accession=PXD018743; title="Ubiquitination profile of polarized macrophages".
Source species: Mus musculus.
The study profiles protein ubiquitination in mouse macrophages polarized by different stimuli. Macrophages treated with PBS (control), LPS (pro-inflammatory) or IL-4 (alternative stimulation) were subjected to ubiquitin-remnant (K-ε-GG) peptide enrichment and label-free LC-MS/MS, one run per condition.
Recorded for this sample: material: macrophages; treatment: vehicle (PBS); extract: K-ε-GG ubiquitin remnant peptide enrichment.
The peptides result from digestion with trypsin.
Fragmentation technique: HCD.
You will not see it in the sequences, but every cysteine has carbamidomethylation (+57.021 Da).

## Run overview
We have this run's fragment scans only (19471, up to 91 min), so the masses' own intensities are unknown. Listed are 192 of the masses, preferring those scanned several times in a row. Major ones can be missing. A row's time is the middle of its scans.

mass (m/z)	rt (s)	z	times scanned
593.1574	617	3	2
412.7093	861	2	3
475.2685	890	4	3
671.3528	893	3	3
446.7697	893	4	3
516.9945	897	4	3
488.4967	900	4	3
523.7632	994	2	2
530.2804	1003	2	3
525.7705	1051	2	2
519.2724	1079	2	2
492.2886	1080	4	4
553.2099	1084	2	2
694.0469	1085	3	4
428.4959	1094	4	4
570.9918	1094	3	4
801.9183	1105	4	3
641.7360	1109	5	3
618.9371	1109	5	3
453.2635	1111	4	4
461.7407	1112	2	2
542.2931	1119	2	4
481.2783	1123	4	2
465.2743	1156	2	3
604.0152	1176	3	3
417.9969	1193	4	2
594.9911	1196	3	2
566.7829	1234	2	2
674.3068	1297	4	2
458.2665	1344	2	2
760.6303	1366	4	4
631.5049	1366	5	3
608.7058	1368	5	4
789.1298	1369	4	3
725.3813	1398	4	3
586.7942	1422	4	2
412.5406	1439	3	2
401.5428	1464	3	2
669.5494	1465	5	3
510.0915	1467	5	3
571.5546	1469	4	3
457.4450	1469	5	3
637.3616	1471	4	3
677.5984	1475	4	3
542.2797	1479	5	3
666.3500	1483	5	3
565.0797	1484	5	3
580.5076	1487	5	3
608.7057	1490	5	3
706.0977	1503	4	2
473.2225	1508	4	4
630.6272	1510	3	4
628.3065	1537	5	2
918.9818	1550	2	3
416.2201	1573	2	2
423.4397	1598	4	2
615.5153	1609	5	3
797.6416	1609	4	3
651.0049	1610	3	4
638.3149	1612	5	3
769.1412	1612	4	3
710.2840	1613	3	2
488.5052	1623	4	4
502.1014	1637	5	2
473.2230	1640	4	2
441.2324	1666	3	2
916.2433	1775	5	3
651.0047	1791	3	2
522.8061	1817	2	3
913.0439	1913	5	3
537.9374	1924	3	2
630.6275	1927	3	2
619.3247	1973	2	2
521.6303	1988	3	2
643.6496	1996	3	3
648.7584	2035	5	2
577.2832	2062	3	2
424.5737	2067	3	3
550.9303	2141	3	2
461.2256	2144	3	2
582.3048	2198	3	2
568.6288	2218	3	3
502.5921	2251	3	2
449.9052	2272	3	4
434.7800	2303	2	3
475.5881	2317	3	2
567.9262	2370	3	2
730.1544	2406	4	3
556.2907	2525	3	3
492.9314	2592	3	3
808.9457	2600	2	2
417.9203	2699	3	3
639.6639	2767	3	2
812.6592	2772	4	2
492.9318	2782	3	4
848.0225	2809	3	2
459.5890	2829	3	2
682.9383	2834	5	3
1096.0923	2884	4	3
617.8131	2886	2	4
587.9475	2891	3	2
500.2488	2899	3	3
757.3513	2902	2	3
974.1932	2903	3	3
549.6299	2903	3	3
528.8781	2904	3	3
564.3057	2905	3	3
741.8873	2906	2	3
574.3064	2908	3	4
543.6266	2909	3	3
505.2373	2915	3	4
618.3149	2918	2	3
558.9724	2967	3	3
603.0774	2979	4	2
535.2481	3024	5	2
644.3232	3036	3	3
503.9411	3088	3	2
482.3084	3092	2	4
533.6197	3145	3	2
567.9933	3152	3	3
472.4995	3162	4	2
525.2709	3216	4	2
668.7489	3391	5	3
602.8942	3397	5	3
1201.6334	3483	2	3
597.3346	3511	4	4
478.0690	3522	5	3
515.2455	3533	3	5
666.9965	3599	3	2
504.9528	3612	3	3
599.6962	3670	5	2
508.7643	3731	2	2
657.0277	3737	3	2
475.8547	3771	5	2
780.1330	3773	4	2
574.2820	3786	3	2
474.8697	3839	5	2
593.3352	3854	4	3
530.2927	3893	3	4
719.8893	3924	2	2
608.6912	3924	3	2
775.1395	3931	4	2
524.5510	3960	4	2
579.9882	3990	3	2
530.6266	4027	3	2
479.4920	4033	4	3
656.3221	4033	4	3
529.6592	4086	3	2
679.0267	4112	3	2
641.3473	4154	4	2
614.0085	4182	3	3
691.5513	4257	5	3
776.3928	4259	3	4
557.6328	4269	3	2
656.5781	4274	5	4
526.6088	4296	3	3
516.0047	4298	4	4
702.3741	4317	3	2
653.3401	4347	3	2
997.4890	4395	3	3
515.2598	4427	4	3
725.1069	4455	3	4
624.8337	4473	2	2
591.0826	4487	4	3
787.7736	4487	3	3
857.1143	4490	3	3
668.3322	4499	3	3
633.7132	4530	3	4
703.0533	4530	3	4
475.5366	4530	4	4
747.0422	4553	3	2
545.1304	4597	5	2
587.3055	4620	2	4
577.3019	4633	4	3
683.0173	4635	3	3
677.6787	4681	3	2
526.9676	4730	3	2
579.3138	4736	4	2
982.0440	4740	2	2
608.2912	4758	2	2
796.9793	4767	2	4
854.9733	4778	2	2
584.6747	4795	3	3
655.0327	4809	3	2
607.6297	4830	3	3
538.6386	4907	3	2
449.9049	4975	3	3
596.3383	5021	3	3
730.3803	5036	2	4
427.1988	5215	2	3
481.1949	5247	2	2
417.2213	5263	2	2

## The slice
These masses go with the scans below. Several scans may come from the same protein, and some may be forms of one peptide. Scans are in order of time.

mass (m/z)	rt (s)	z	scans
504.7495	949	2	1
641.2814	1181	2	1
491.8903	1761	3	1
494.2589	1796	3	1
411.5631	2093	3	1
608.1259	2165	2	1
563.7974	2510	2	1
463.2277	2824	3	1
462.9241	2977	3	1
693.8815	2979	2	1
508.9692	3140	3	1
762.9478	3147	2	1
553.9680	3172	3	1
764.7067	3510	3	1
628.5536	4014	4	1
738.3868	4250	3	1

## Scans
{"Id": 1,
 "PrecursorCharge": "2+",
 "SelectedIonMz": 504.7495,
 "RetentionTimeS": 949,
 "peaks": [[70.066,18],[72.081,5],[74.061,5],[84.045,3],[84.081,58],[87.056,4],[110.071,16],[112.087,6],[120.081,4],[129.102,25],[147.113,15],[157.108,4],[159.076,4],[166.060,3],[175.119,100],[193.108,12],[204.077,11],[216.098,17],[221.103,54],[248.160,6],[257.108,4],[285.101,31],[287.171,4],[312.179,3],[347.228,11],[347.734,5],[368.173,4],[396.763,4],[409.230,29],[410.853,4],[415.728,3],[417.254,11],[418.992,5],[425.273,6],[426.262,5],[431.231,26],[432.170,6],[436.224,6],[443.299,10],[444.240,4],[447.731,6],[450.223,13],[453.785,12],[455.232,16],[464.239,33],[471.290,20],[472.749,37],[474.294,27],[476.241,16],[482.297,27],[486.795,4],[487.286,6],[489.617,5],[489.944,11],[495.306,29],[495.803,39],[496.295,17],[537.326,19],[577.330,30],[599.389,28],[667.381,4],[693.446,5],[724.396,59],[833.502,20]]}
Proposed sequence: M(ox)HFSK(gg)TK, probability 99%
Matched peaks: y(5) at 724.396, imm. K-NH3 at 84.081, b(2)-CH4SO at 221.103, parent-CH4SO++ at 472.749, b(2) at 285.101, y(4) at 577.330, y(6)++ at 431.231, y(1)-H2O at 129.102, imm. H at 110.071, y(1) at 147.113, b(3) at 432.170, y(2) at 248.160, imm. T at 74.061, b(3)-CH4SO at 368.173, imm. F at 120.081, a(2) at 257.108

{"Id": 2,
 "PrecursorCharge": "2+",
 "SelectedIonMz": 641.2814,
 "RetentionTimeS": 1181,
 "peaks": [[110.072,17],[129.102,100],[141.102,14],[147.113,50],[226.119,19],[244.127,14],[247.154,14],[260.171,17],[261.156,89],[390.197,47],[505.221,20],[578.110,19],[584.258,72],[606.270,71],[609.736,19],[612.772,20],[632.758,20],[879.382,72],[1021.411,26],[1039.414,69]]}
Proposed sequence: K(gg)CCLTDENK, probability 99%
Matched peaks: y(1)-H2O at 129.102, y(2) at 261.156, y(7) at 879.382, y(5) at 606.270, y(8) at 1039.414, y(1) at 147.113, y(3) at 390.197, b(7) at 1021.411, y(4) at 505.221, parent-NH3++ at 632.758, y(2)-NH3 at 244.127

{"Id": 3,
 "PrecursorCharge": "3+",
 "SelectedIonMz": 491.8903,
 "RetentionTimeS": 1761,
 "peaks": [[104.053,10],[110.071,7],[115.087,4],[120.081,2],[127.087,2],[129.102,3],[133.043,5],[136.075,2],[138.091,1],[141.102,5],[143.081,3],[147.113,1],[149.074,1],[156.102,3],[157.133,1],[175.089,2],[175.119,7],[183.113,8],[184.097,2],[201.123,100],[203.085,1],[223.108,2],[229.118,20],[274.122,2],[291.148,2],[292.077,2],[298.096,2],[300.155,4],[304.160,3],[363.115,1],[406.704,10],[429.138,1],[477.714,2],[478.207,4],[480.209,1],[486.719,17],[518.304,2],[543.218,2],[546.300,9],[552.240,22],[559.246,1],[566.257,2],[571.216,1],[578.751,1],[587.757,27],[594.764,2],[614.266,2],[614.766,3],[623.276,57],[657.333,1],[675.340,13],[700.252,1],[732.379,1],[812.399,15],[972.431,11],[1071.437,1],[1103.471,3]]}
Proposed sequence: DLAAMCHEK(gg)ER, probability 99%
Matched peaks: a(2) at 201.123, y(9)++ at 623.276, y(8)++ at 587.757, y(7)++ at 552.240, b(2) at 229.118, y(6)++ at 486.719, y(5) at 812.399, y(4) at 675.340, y(6) at 972.431, y(5)++ at 406.704, imm. M at 104.053, y(3) at 546.300, imm. H at 110.071, y(1) at 175.119, imm. C(cam) at 133.043, b(3) at 300.155, AA-CO internal at 115.087, y(6)-NH3++ at 478.207, AA internal at 143.081, y(2) at 304.160, y(7) at 1103.471, y(9)-NH3++ at 614.766, AM-CO internal at 175.089, y(9)-H2O++ at 614.266, AAM internal at 274.122, MC internal at 292.077, CH internal at 298.096, y(6)-H2O++ at 477.714, MCH internal at 429.138, AMC internal at 363.115, y(8)-H2O++ at 578.751, y(4)-H2O at 657.333, AM internal at 203.085

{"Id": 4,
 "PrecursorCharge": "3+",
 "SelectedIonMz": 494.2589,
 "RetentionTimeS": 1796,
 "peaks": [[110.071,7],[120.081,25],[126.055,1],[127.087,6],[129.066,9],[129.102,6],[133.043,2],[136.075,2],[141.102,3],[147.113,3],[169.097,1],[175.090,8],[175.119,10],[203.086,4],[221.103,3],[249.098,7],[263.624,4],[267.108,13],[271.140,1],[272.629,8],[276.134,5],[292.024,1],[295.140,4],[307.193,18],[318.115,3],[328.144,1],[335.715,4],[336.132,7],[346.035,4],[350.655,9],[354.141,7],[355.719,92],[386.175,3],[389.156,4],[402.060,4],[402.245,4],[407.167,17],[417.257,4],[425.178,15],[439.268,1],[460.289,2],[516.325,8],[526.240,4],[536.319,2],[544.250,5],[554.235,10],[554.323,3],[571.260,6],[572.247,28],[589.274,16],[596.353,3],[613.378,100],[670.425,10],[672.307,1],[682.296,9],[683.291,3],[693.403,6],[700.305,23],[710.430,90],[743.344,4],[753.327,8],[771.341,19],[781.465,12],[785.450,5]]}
Proposed sequence: EHSAFQAPPVK(gg)R, probability 99%
Matched peaks: y(4) at 613.378, y(5)++ at 355.719, y(5) at 710.430, b(5) at 572.247, imm. F at 120.081, b(6) at 700.305, b(7) at 771.341, y(4)++ at 307.193, b(4)-H2O at 407.167, b(4) at 425.178, b(2) at 267.108, y(6) at 781.465, y(1) at 175.119, b(5)-H2O at 554.235, b(6)++ at 350.655, b(6)-H2O at 682.296, b(7)-H2O at 753.327, y(3) at 516.325, b(2)-H2O at 249.098, b(3)-H2O at 336.132, imm. H at 110.071, b(3) at 354.141, y(5)-NH3 at 693.403, FQ internal at 276.134, a(5) at 544.250, a(7) at 743.344, y(2) at 417.257, AP-CO internal at 141.102, y(4)-NH3 at 596.353, b(7)++ at 386.175, PPVK(gg) internal at 536.319, AP internal at 169.097, a(6) at 672.307, PVK(gg) internal at 439.268

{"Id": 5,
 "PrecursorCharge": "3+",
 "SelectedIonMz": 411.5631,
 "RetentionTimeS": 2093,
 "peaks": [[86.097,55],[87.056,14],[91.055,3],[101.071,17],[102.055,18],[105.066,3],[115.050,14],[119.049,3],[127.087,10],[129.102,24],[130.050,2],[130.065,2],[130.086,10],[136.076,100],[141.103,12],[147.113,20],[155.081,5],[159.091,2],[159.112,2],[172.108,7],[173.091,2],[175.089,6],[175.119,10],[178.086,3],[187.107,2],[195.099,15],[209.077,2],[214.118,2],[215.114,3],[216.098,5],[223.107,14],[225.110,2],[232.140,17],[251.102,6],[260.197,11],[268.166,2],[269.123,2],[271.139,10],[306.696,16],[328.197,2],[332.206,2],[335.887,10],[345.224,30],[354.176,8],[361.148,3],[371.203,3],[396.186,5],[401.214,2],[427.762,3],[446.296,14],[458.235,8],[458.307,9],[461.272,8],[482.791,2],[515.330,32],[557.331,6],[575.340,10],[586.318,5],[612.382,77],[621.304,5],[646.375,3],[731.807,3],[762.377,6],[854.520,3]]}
Proposed sequence: YSQK(gg)PGLLGR, probability 99%
Matched peaks: imm. Y at 136.076, y(6) at 612.382, imm. L/I at 86.097, y(5) at 515.330, y(3) at 345.224, y(2) at 232.140, imm. Q at 101.071, y(6)++ at 306.696, a(2) at 223.107, PG-CO internal at 127.087, y(1) at 175.119, y(4) at 458.307, SQK(gg) internal at 458.235, b(2) at 251.102, PG internal at 155.081, b(4) at 621.304, SQ internal at 216.098, y(7)++ at 427.762, y(7) at 854.520, b(3)-H2O at 361.148, QK(gg) internal at 371.203, y(2)-NH3 at 215.114, PGL internal at 268.166, y(3)-NH3 at 328.197

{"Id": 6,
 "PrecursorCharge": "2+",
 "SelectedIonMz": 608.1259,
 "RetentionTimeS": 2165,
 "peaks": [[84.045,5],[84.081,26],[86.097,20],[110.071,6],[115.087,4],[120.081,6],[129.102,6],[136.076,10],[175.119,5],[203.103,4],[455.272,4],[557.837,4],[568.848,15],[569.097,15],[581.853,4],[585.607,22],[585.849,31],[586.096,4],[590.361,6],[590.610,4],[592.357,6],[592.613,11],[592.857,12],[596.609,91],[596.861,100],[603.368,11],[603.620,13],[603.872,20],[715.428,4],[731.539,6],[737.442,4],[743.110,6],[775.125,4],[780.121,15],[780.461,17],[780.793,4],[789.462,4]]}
Proposed sequence: no reliable match

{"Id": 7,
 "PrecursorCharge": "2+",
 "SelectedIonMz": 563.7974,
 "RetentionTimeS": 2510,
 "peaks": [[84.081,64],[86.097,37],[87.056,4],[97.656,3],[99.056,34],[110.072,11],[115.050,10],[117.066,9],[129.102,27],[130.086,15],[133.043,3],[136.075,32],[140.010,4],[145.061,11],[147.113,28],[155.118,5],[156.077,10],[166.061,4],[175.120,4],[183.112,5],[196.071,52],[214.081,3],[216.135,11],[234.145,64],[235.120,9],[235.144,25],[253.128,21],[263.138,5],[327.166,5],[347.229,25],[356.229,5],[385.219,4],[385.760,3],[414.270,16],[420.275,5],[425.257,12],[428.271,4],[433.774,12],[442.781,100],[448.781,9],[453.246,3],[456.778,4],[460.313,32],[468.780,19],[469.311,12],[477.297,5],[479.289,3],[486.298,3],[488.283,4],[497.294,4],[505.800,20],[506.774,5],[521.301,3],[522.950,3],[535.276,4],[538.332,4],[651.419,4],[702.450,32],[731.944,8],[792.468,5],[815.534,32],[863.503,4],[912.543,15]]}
Proposed sequence: unassigned

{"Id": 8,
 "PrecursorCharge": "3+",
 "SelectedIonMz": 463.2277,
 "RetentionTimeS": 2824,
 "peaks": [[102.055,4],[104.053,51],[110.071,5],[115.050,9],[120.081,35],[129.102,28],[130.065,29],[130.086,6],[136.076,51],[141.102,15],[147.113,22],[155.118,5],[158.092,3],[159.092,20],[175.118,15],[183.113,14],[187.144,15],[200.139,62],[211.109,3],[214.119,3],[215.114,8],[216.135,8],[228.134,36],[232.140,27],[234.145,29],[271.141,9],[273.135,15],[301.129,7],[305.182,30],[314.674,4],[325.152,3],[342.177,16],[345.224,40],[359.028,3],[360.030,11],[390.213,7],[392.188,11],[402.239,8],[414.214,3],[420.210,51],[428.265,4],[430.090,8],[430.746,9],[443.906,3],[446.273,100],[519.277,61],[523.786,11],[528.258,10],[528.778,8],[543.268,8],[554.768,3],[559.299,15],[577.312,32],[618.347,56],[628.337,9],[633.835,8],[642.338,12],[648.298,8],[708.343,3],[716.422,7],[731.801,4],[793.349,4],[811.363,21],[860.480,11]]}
Proposed sequence: FK(gg)EEYMTLGR, probability 99%
Matched peaks: y(4) at 446.273, imm. M at 104.053, imm. Y at 136.076, y(3) at 345.224, imm. F at 120.081, y(5) at 577.312, y(2) at 232.140, b(5) at 811.363, y(1) at 175.118, y(5)-H2O at 559.299, b(4) at 648.298, y(2)-NH3 at 215.114, b(2) at 390.213, imm. E at 102.055, b(5)-H2O at 793.349, y(4)-H2O at 428.265, y(1)-NH3 at 158.092

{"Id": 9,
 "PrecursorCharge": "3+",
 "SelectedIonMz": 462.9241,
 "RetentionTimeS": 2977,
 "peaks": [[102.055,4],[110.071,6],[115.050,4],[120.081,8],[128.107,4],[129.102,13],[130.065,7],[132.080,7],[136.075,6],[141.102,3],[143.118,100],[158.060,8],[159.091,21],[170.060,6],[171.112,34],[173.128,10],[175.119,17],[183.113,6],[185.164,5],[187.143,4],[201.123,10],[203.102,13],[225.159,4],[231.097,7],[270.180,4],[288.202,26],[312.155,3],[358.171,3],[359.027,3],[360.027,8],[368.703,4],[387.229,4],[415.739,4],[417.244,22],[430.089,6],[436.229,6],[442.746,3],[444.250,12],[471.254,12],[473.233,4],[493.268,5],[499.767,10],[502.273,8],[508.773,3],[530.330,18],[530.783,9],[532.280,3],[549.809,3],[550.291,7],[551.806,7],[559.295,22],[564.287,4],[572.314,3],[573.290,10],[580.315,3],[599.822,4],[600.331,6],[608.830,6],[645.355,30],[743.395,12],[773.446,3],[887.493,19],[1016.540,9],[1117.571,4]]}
Proposed sequence: GLVTEK(gg)DLELR, probability 99%
Matched peaks: a(2) at 143.118, b(2) at 171.112, y(5) at 645.355, y(2) at 288.202, y(8)++ at 559.295, y(3) at 417.244, y(6) at 887.493, y(4) at 530.330, y(1) at 175.119, TE-CO internal at 203.102, y(6)++ at 444.250, K(gg)DL internal at 471.254, VT internal at 201.123, VT-CO internal at 173.128, y(7)-H2O++ at 499.767, y(7) at 1016.540, TE internal at 231.097, VT-H2O internal at 183.113, y(9)++ at 608.830, y(9)-H2O++ at 599.822, TEK(gg) internal at 473.233, imm. E at 102.055, b(3) at 270.180, K(gg)D internal at 358.171, y(7)++ at 508.773

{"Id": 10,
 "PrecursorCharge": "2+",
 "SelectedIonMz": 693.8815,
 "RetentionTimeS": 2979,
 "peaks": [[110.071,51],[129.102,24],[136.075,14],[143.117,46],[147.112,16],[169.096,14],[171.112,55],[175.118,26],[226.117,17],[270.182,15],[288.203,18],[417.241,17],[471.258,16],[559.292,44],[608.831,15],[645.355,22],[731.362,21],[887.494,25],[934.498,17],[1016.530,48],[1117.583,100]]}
The same neutral mass as scan 9, in a different charge state and at about the same time. The peaks in common include that scan's y(1), y(2), y(3), y(5), y(6), y(7), y(8)++ and y(9)++.
Proposed sequence: GLVTEK(gg)DLELR, probability 99%
Matched peaks: y(8) at 1117.583, b(2) at 171.112, y(7) at 1016.530, a(2) at 143.117, y(8)++ at 559.292, y(1) at 175.118, y(6) at 887.494, y(5) at 645.355, y(2) at 288.203, y(3) at 417.241, K(gg)DL internal at 471.258, b(3) at 270.182, y(9)++ at 608.831

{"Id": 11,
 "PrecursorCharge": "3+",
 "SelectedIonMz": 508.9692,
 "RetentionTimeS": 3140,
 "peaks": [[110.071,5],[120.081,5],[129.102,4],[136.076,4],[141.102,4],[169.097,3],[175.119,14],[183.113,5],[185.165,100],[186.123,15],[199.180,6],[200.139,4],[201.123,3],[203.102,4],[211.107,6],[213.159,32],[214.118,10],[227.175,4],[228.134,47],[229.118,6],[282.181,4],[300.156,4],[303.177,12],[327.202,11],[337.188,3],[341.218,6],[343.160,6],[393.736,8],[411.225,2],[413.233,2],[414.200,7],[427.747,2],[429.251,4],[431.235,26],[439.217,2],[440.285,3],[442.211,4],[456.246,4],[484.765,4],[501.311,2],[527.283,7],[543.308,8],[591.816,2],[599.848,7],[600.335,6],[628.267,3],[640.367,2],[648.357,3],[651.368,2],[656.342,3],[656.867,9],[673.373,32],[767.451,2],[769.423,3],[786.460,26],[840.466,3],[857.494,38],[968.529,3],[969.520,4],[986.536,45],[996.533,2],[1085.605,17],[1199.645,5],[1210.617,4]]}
Proposed sequence: VILNVEALK(gg)QQR, probability 99%
Matched peaks: a(2) at 185.165, LN internal at 228.134, y(7) at 986.536, y(6) at 857.494, y(4) at 673.373, b(2) at 213.159, y(5) at 786.460, y(3) at 431.235, y(8) at 1085.605, NV-CO internal at 186.123, y(1) at 175.119, y(2) at 303.177, LNV internal at 327.202, NV internal at 214.118, y(10)++ at 656.867, y(8)++ at 543.308, y(5)++ at 393.736, NVEA internal at 414.200, y(9)++ at 600.335, IL-CO internal at 199.180, NVE internal at 343.160, VE-H2O internal at 211.107, ILN internal at 341.218, VE internal at 229.118, y(9) at 1199.645, VEA internal at 300.156, LNVE internal at 456.246, y(7)-NH3 at 969.520, IL internal at 227.175, LN-CO internal at 200.139, y(6)++ at 429.251, y(7)-H2O++ at 484.765, y(4)-NH3 at 656.342, y(6)-NH3 at 840.466, VE-CO internal at 201.123, y(7)-H2O at 968.529, y(4)++ at 337.188, y(10)-NH3++ at 648.357, b(4) at 440.285, y(5)-NH3 at 769.423, b(6)-NH3 at 651.368, y(9)-NH3++ at 591.816

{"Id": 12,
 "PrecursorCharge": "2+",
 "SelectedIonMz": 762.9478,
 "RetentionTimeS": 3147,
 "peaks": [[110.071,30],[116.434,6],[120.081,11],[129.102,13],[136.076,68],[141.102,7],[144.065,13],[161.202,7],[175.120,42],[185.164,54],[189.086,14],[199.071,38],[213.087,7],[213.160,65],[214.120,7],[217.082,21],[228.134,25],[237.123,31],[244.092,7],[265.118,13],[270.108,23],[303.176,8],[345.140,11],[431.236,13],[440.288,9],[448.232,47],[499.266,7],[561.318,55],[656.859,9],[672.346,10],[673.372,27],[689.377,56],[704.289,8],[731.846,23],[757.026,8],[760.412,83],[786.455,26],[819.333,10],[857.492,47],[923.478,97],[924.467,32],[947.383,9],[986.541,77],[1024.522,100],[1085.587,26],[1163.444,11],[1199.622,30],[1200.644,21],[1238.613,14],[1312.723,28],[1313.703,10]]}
The same neutral mass as scan 11, in a different charge state and at about the same time. Recurring here: scan 11's y(2), y(3), y(4), y(5), y(6), y(7), y(8) and y(10)++.
Proposed sequence: VILNVEALK(gg)QQR, probability 99%
Matched peaks: y(7) at 986.541, b(2) at 213.160, a(2) at 185.164, y(6) at 857.492, y(1) at 175.120, y(10) at 1312.723, y(4) at 673.372, y(8) at 1085.587, y(5) at 786.455, y(3) at 431.236, y(10)++ at 656.859, b(4) at 440.288, y(2) at 303.176

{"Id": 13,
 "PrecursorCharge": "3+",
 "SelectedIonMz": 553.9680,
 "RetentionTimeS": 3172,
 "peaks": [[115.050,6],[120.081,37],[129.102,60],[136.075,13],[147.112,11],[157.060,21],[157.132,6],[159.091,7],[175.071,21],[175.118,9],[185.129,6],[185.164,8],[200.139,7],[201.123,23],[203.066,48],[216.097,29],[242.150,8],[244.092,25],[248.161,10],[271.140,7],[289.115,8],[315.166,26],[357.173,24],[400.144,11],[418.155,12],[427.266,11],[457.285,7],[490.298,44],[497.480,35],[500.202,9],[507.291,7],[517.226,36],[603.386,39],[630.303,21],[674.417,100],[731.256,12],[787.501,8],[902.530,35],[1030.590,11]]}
Proposed sequence: SDSQVIQDIALK(gg)TK, probability 99%
Matched peaks: y(5) at 674.417, y(1)-H2O at 129.102, b(2) at 203.066, y(3) at 490.298, y(4) at 603.386, b(5) at 517.226, y(7) at 902.530, SQ internal at 216.097, SQV internal at 315.166, QD internal at 244.092, b(6) at 630.303, a(2) at 175.071, b(4) at 418.155, ALK(gg) internal at 427.266, b(4)-H2O at 400.144, y(8) at 1030.590, y(1) at 147.112, y(2) at 248.161, b(5)-NH3 at 500.202, y(6) at 787.501, IQ internal at 242.150, y(8)-NH3++ at 507.291, IA-CO internal at 157.132, IA internal at 185.129

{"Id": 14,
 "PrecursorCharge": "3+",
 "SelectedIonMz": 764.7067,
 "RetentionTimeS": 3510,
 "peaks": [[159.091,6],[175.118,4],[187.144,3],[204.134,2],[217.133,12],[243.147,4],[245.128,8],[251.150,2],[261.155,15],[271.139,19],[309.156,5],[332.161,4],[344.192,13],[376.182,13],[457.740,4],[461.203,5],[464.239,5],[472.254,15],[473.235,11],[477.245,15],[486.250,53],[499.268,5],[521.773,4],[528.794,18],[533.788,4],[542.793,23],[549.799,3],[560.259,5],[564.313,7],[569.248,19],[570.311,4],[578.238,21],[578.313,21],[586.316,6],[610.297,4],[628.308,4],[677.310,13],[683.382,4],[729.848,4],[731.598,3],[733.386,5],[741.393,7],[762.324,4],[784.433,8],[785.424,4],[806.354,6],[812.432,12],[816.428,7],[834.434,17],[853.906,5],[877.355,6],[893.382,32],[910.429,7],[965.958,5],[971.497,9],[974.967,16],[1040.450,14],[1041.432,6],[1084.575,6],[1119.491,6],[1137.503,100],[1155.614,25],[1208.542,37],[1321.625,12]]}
Proposed sequence: TK(gg)EIFTHLAPFSEVSDDGGK, probability 99%
Matched peaks: y(11) at 1137.503, b(7)++ at 486.250, y(12) at 1208.542, y(9) at 893.382, b(9) at 1155.614, b(8)++ at 542.793, b(9)++ at 578.313, y(6) at 578.238, b(6) at 834.434, y(18)++ at 974.967, y(3) at 261.155, b(7)-H2O++ at 477.245, y(10) at 1040.450, y(4) at 376.182, b(2) at 344.192, y(7) at 677.310, PF-CO internal at 217.133, y(13) at 1321.625, b(3) at 473.235, b(7) at 971.497, PF internal at 245.128, b(6)-H2O at 816.428, b(8) at 1084.575, b(4) at 586.316, y(11)-H2O at 1119.491, y(8) at 806.354, y(18)-H2O++ at 965.958, IFTH internal at 499.268, PFSE internal at 461.203, y(16)++ at 853.906, b(5) at 733.386, b(8)-H2O++ at 533.788, PFS internal at 332.161, y(14)++ at 729.848, y(3)-H2O at 243.147, y(2) at 204.134, HL internal at 251.150

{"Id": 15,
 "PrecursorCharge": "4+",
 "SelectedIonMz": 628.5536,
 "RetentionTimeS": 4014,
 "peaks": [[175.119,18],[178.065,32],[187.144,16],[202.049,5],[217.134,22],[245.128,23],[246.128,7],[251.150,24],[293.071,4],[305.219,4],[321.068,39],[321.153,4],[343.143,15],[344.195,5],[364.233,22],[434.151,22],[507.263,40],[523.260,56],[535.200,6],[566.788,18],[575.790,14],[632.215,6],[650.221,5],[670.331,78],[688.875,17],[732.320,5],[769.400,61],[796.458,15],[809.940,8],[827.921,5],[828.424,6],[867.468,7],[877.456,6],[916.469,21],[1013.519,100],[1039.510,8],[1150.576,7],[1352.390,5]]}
Proposed sequence: CCLTDENK(gg)LLHPFVFGQYR, probability 99%
Matched peaks: y(8) at 1013.519, y(5) at 670.331, y(6) at 769.400, y(4) at 523.260, y(8)++ at 507.263, b(2) at 321.068, LH internal at 251.150, PF internal at 245.128, b(3) at 434.151, PF-CO internal at 217.134, LLH internal at 364.233, y(7) at 916.469, y(1) at 175.119, y(11)++ at 688.875, y(9)++ at 575.790, y(12)++ at 809.940, y(9) at 1150.576, b(5)-H2O at 632.215, b(4) at 535.200, b(5) at 650.221, PFV internal at 344.195, a(2) at 293.071, y(2)-NH3 at 321.153

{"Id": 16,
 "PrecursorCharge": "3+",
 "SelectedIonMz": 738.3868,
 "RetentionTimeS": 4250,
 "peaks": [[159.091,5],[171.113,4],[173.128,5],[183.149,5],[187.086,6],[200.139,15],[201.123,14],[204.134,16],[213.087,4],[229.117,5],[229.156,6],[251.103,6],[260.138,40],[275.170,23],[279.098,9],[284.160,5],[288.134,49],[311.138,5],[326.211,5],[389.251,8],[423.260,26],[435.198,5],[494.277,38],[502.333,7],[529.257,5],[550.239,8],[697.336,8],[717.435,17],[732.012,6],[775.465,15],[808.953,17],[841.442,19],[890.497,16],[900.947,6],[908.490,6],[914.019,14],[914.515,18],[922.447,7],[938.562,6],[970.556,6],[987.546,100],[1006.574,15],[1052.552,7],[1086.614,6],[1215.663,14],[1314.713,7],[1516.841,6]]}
Proposed sequence: TWFYVTTVEVPDSSVLK(gg)K, probability 95%
Matched peaks: y(8) at 987.546, b(2) at 288.134, a(2) at 260.138, y(8)++ at 494.277, y(7) at 890.497, y(6) at 775.465, y(10) at 1215.663, VT internal at 201.123, y(2) at 389.251, b(5) at 697.336, y(11) at 1314.713, y(3) at 502.333, y(9) at 1086.614, y(13) at 1516.841, b(3) at 435.198, VT-CO internal at 173.128, VE internal at 229.117, FY internal at 311.138, imm. W at 159.091, PD internal at 213.087

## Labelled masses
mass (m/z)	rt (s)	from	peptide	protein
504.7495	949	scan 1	M(ox)HFSK(gg)TK	Tram1
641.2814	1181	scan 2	K(gg)CCLTDENK	Dennd10
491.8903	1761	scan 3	DLAAMCHEK(gg)ER	Haus8
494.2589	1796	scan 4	EHSAFQAPPVK(gg)R	Tram1
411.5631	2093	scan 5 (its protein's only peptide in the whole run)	YSQK(gg)PGLLGR	Paqr7 (rests on one peptide)
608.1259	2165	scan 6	unassigned	-
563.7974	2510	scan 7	unassigned	-
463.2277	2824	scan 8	FK(gg)EEYMTLGR	Haus8
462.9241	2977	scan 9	GLVTEK(gg)DLELR	Haus8
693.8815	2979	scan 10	GLVTEK(gg)DLELR	Haus8
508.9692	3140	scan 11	VILNVEALK(gg)QQR	Dennd10
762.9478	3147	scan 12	VILNVEALK(gg)QQR	Dennd10
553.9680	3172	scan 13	SDSQVIQDIALK(gg)TK	Dennd10
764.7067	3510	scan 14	TK(gg)EIFTHLAPFSEVSDDGGK	Dennd10
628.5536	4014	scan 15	CCLTDENK(gg)LLHPFVFGQYR	Dennd10
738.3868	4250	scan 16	TWFYVTTVEVPDSSVLK(gg)K	Dennd10

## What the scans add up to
- Scans 1 and 4: 2 peptides of Translocating chain-associated membrane protein 1 (Tram1, Q91V04). These scans cover residues 109-115 and 325-336 of its 374 residues.
- Scans 2, 11, 12, 13, 14, 15 and 16: 6 peptides of DENN domain-containing protein 10 (Dennd10, Q9D8N2). These scans cover residues 46-65, 67-84 and 293-336 of its 357 residues.
- Scans 3, 8, 9 and 10: 3 peptides of HAUS augmin-like complex subunit 8 (Haus8, Q99L00). These scans cover residues 177-187, 229-238 and 313-323 of its 373 residues.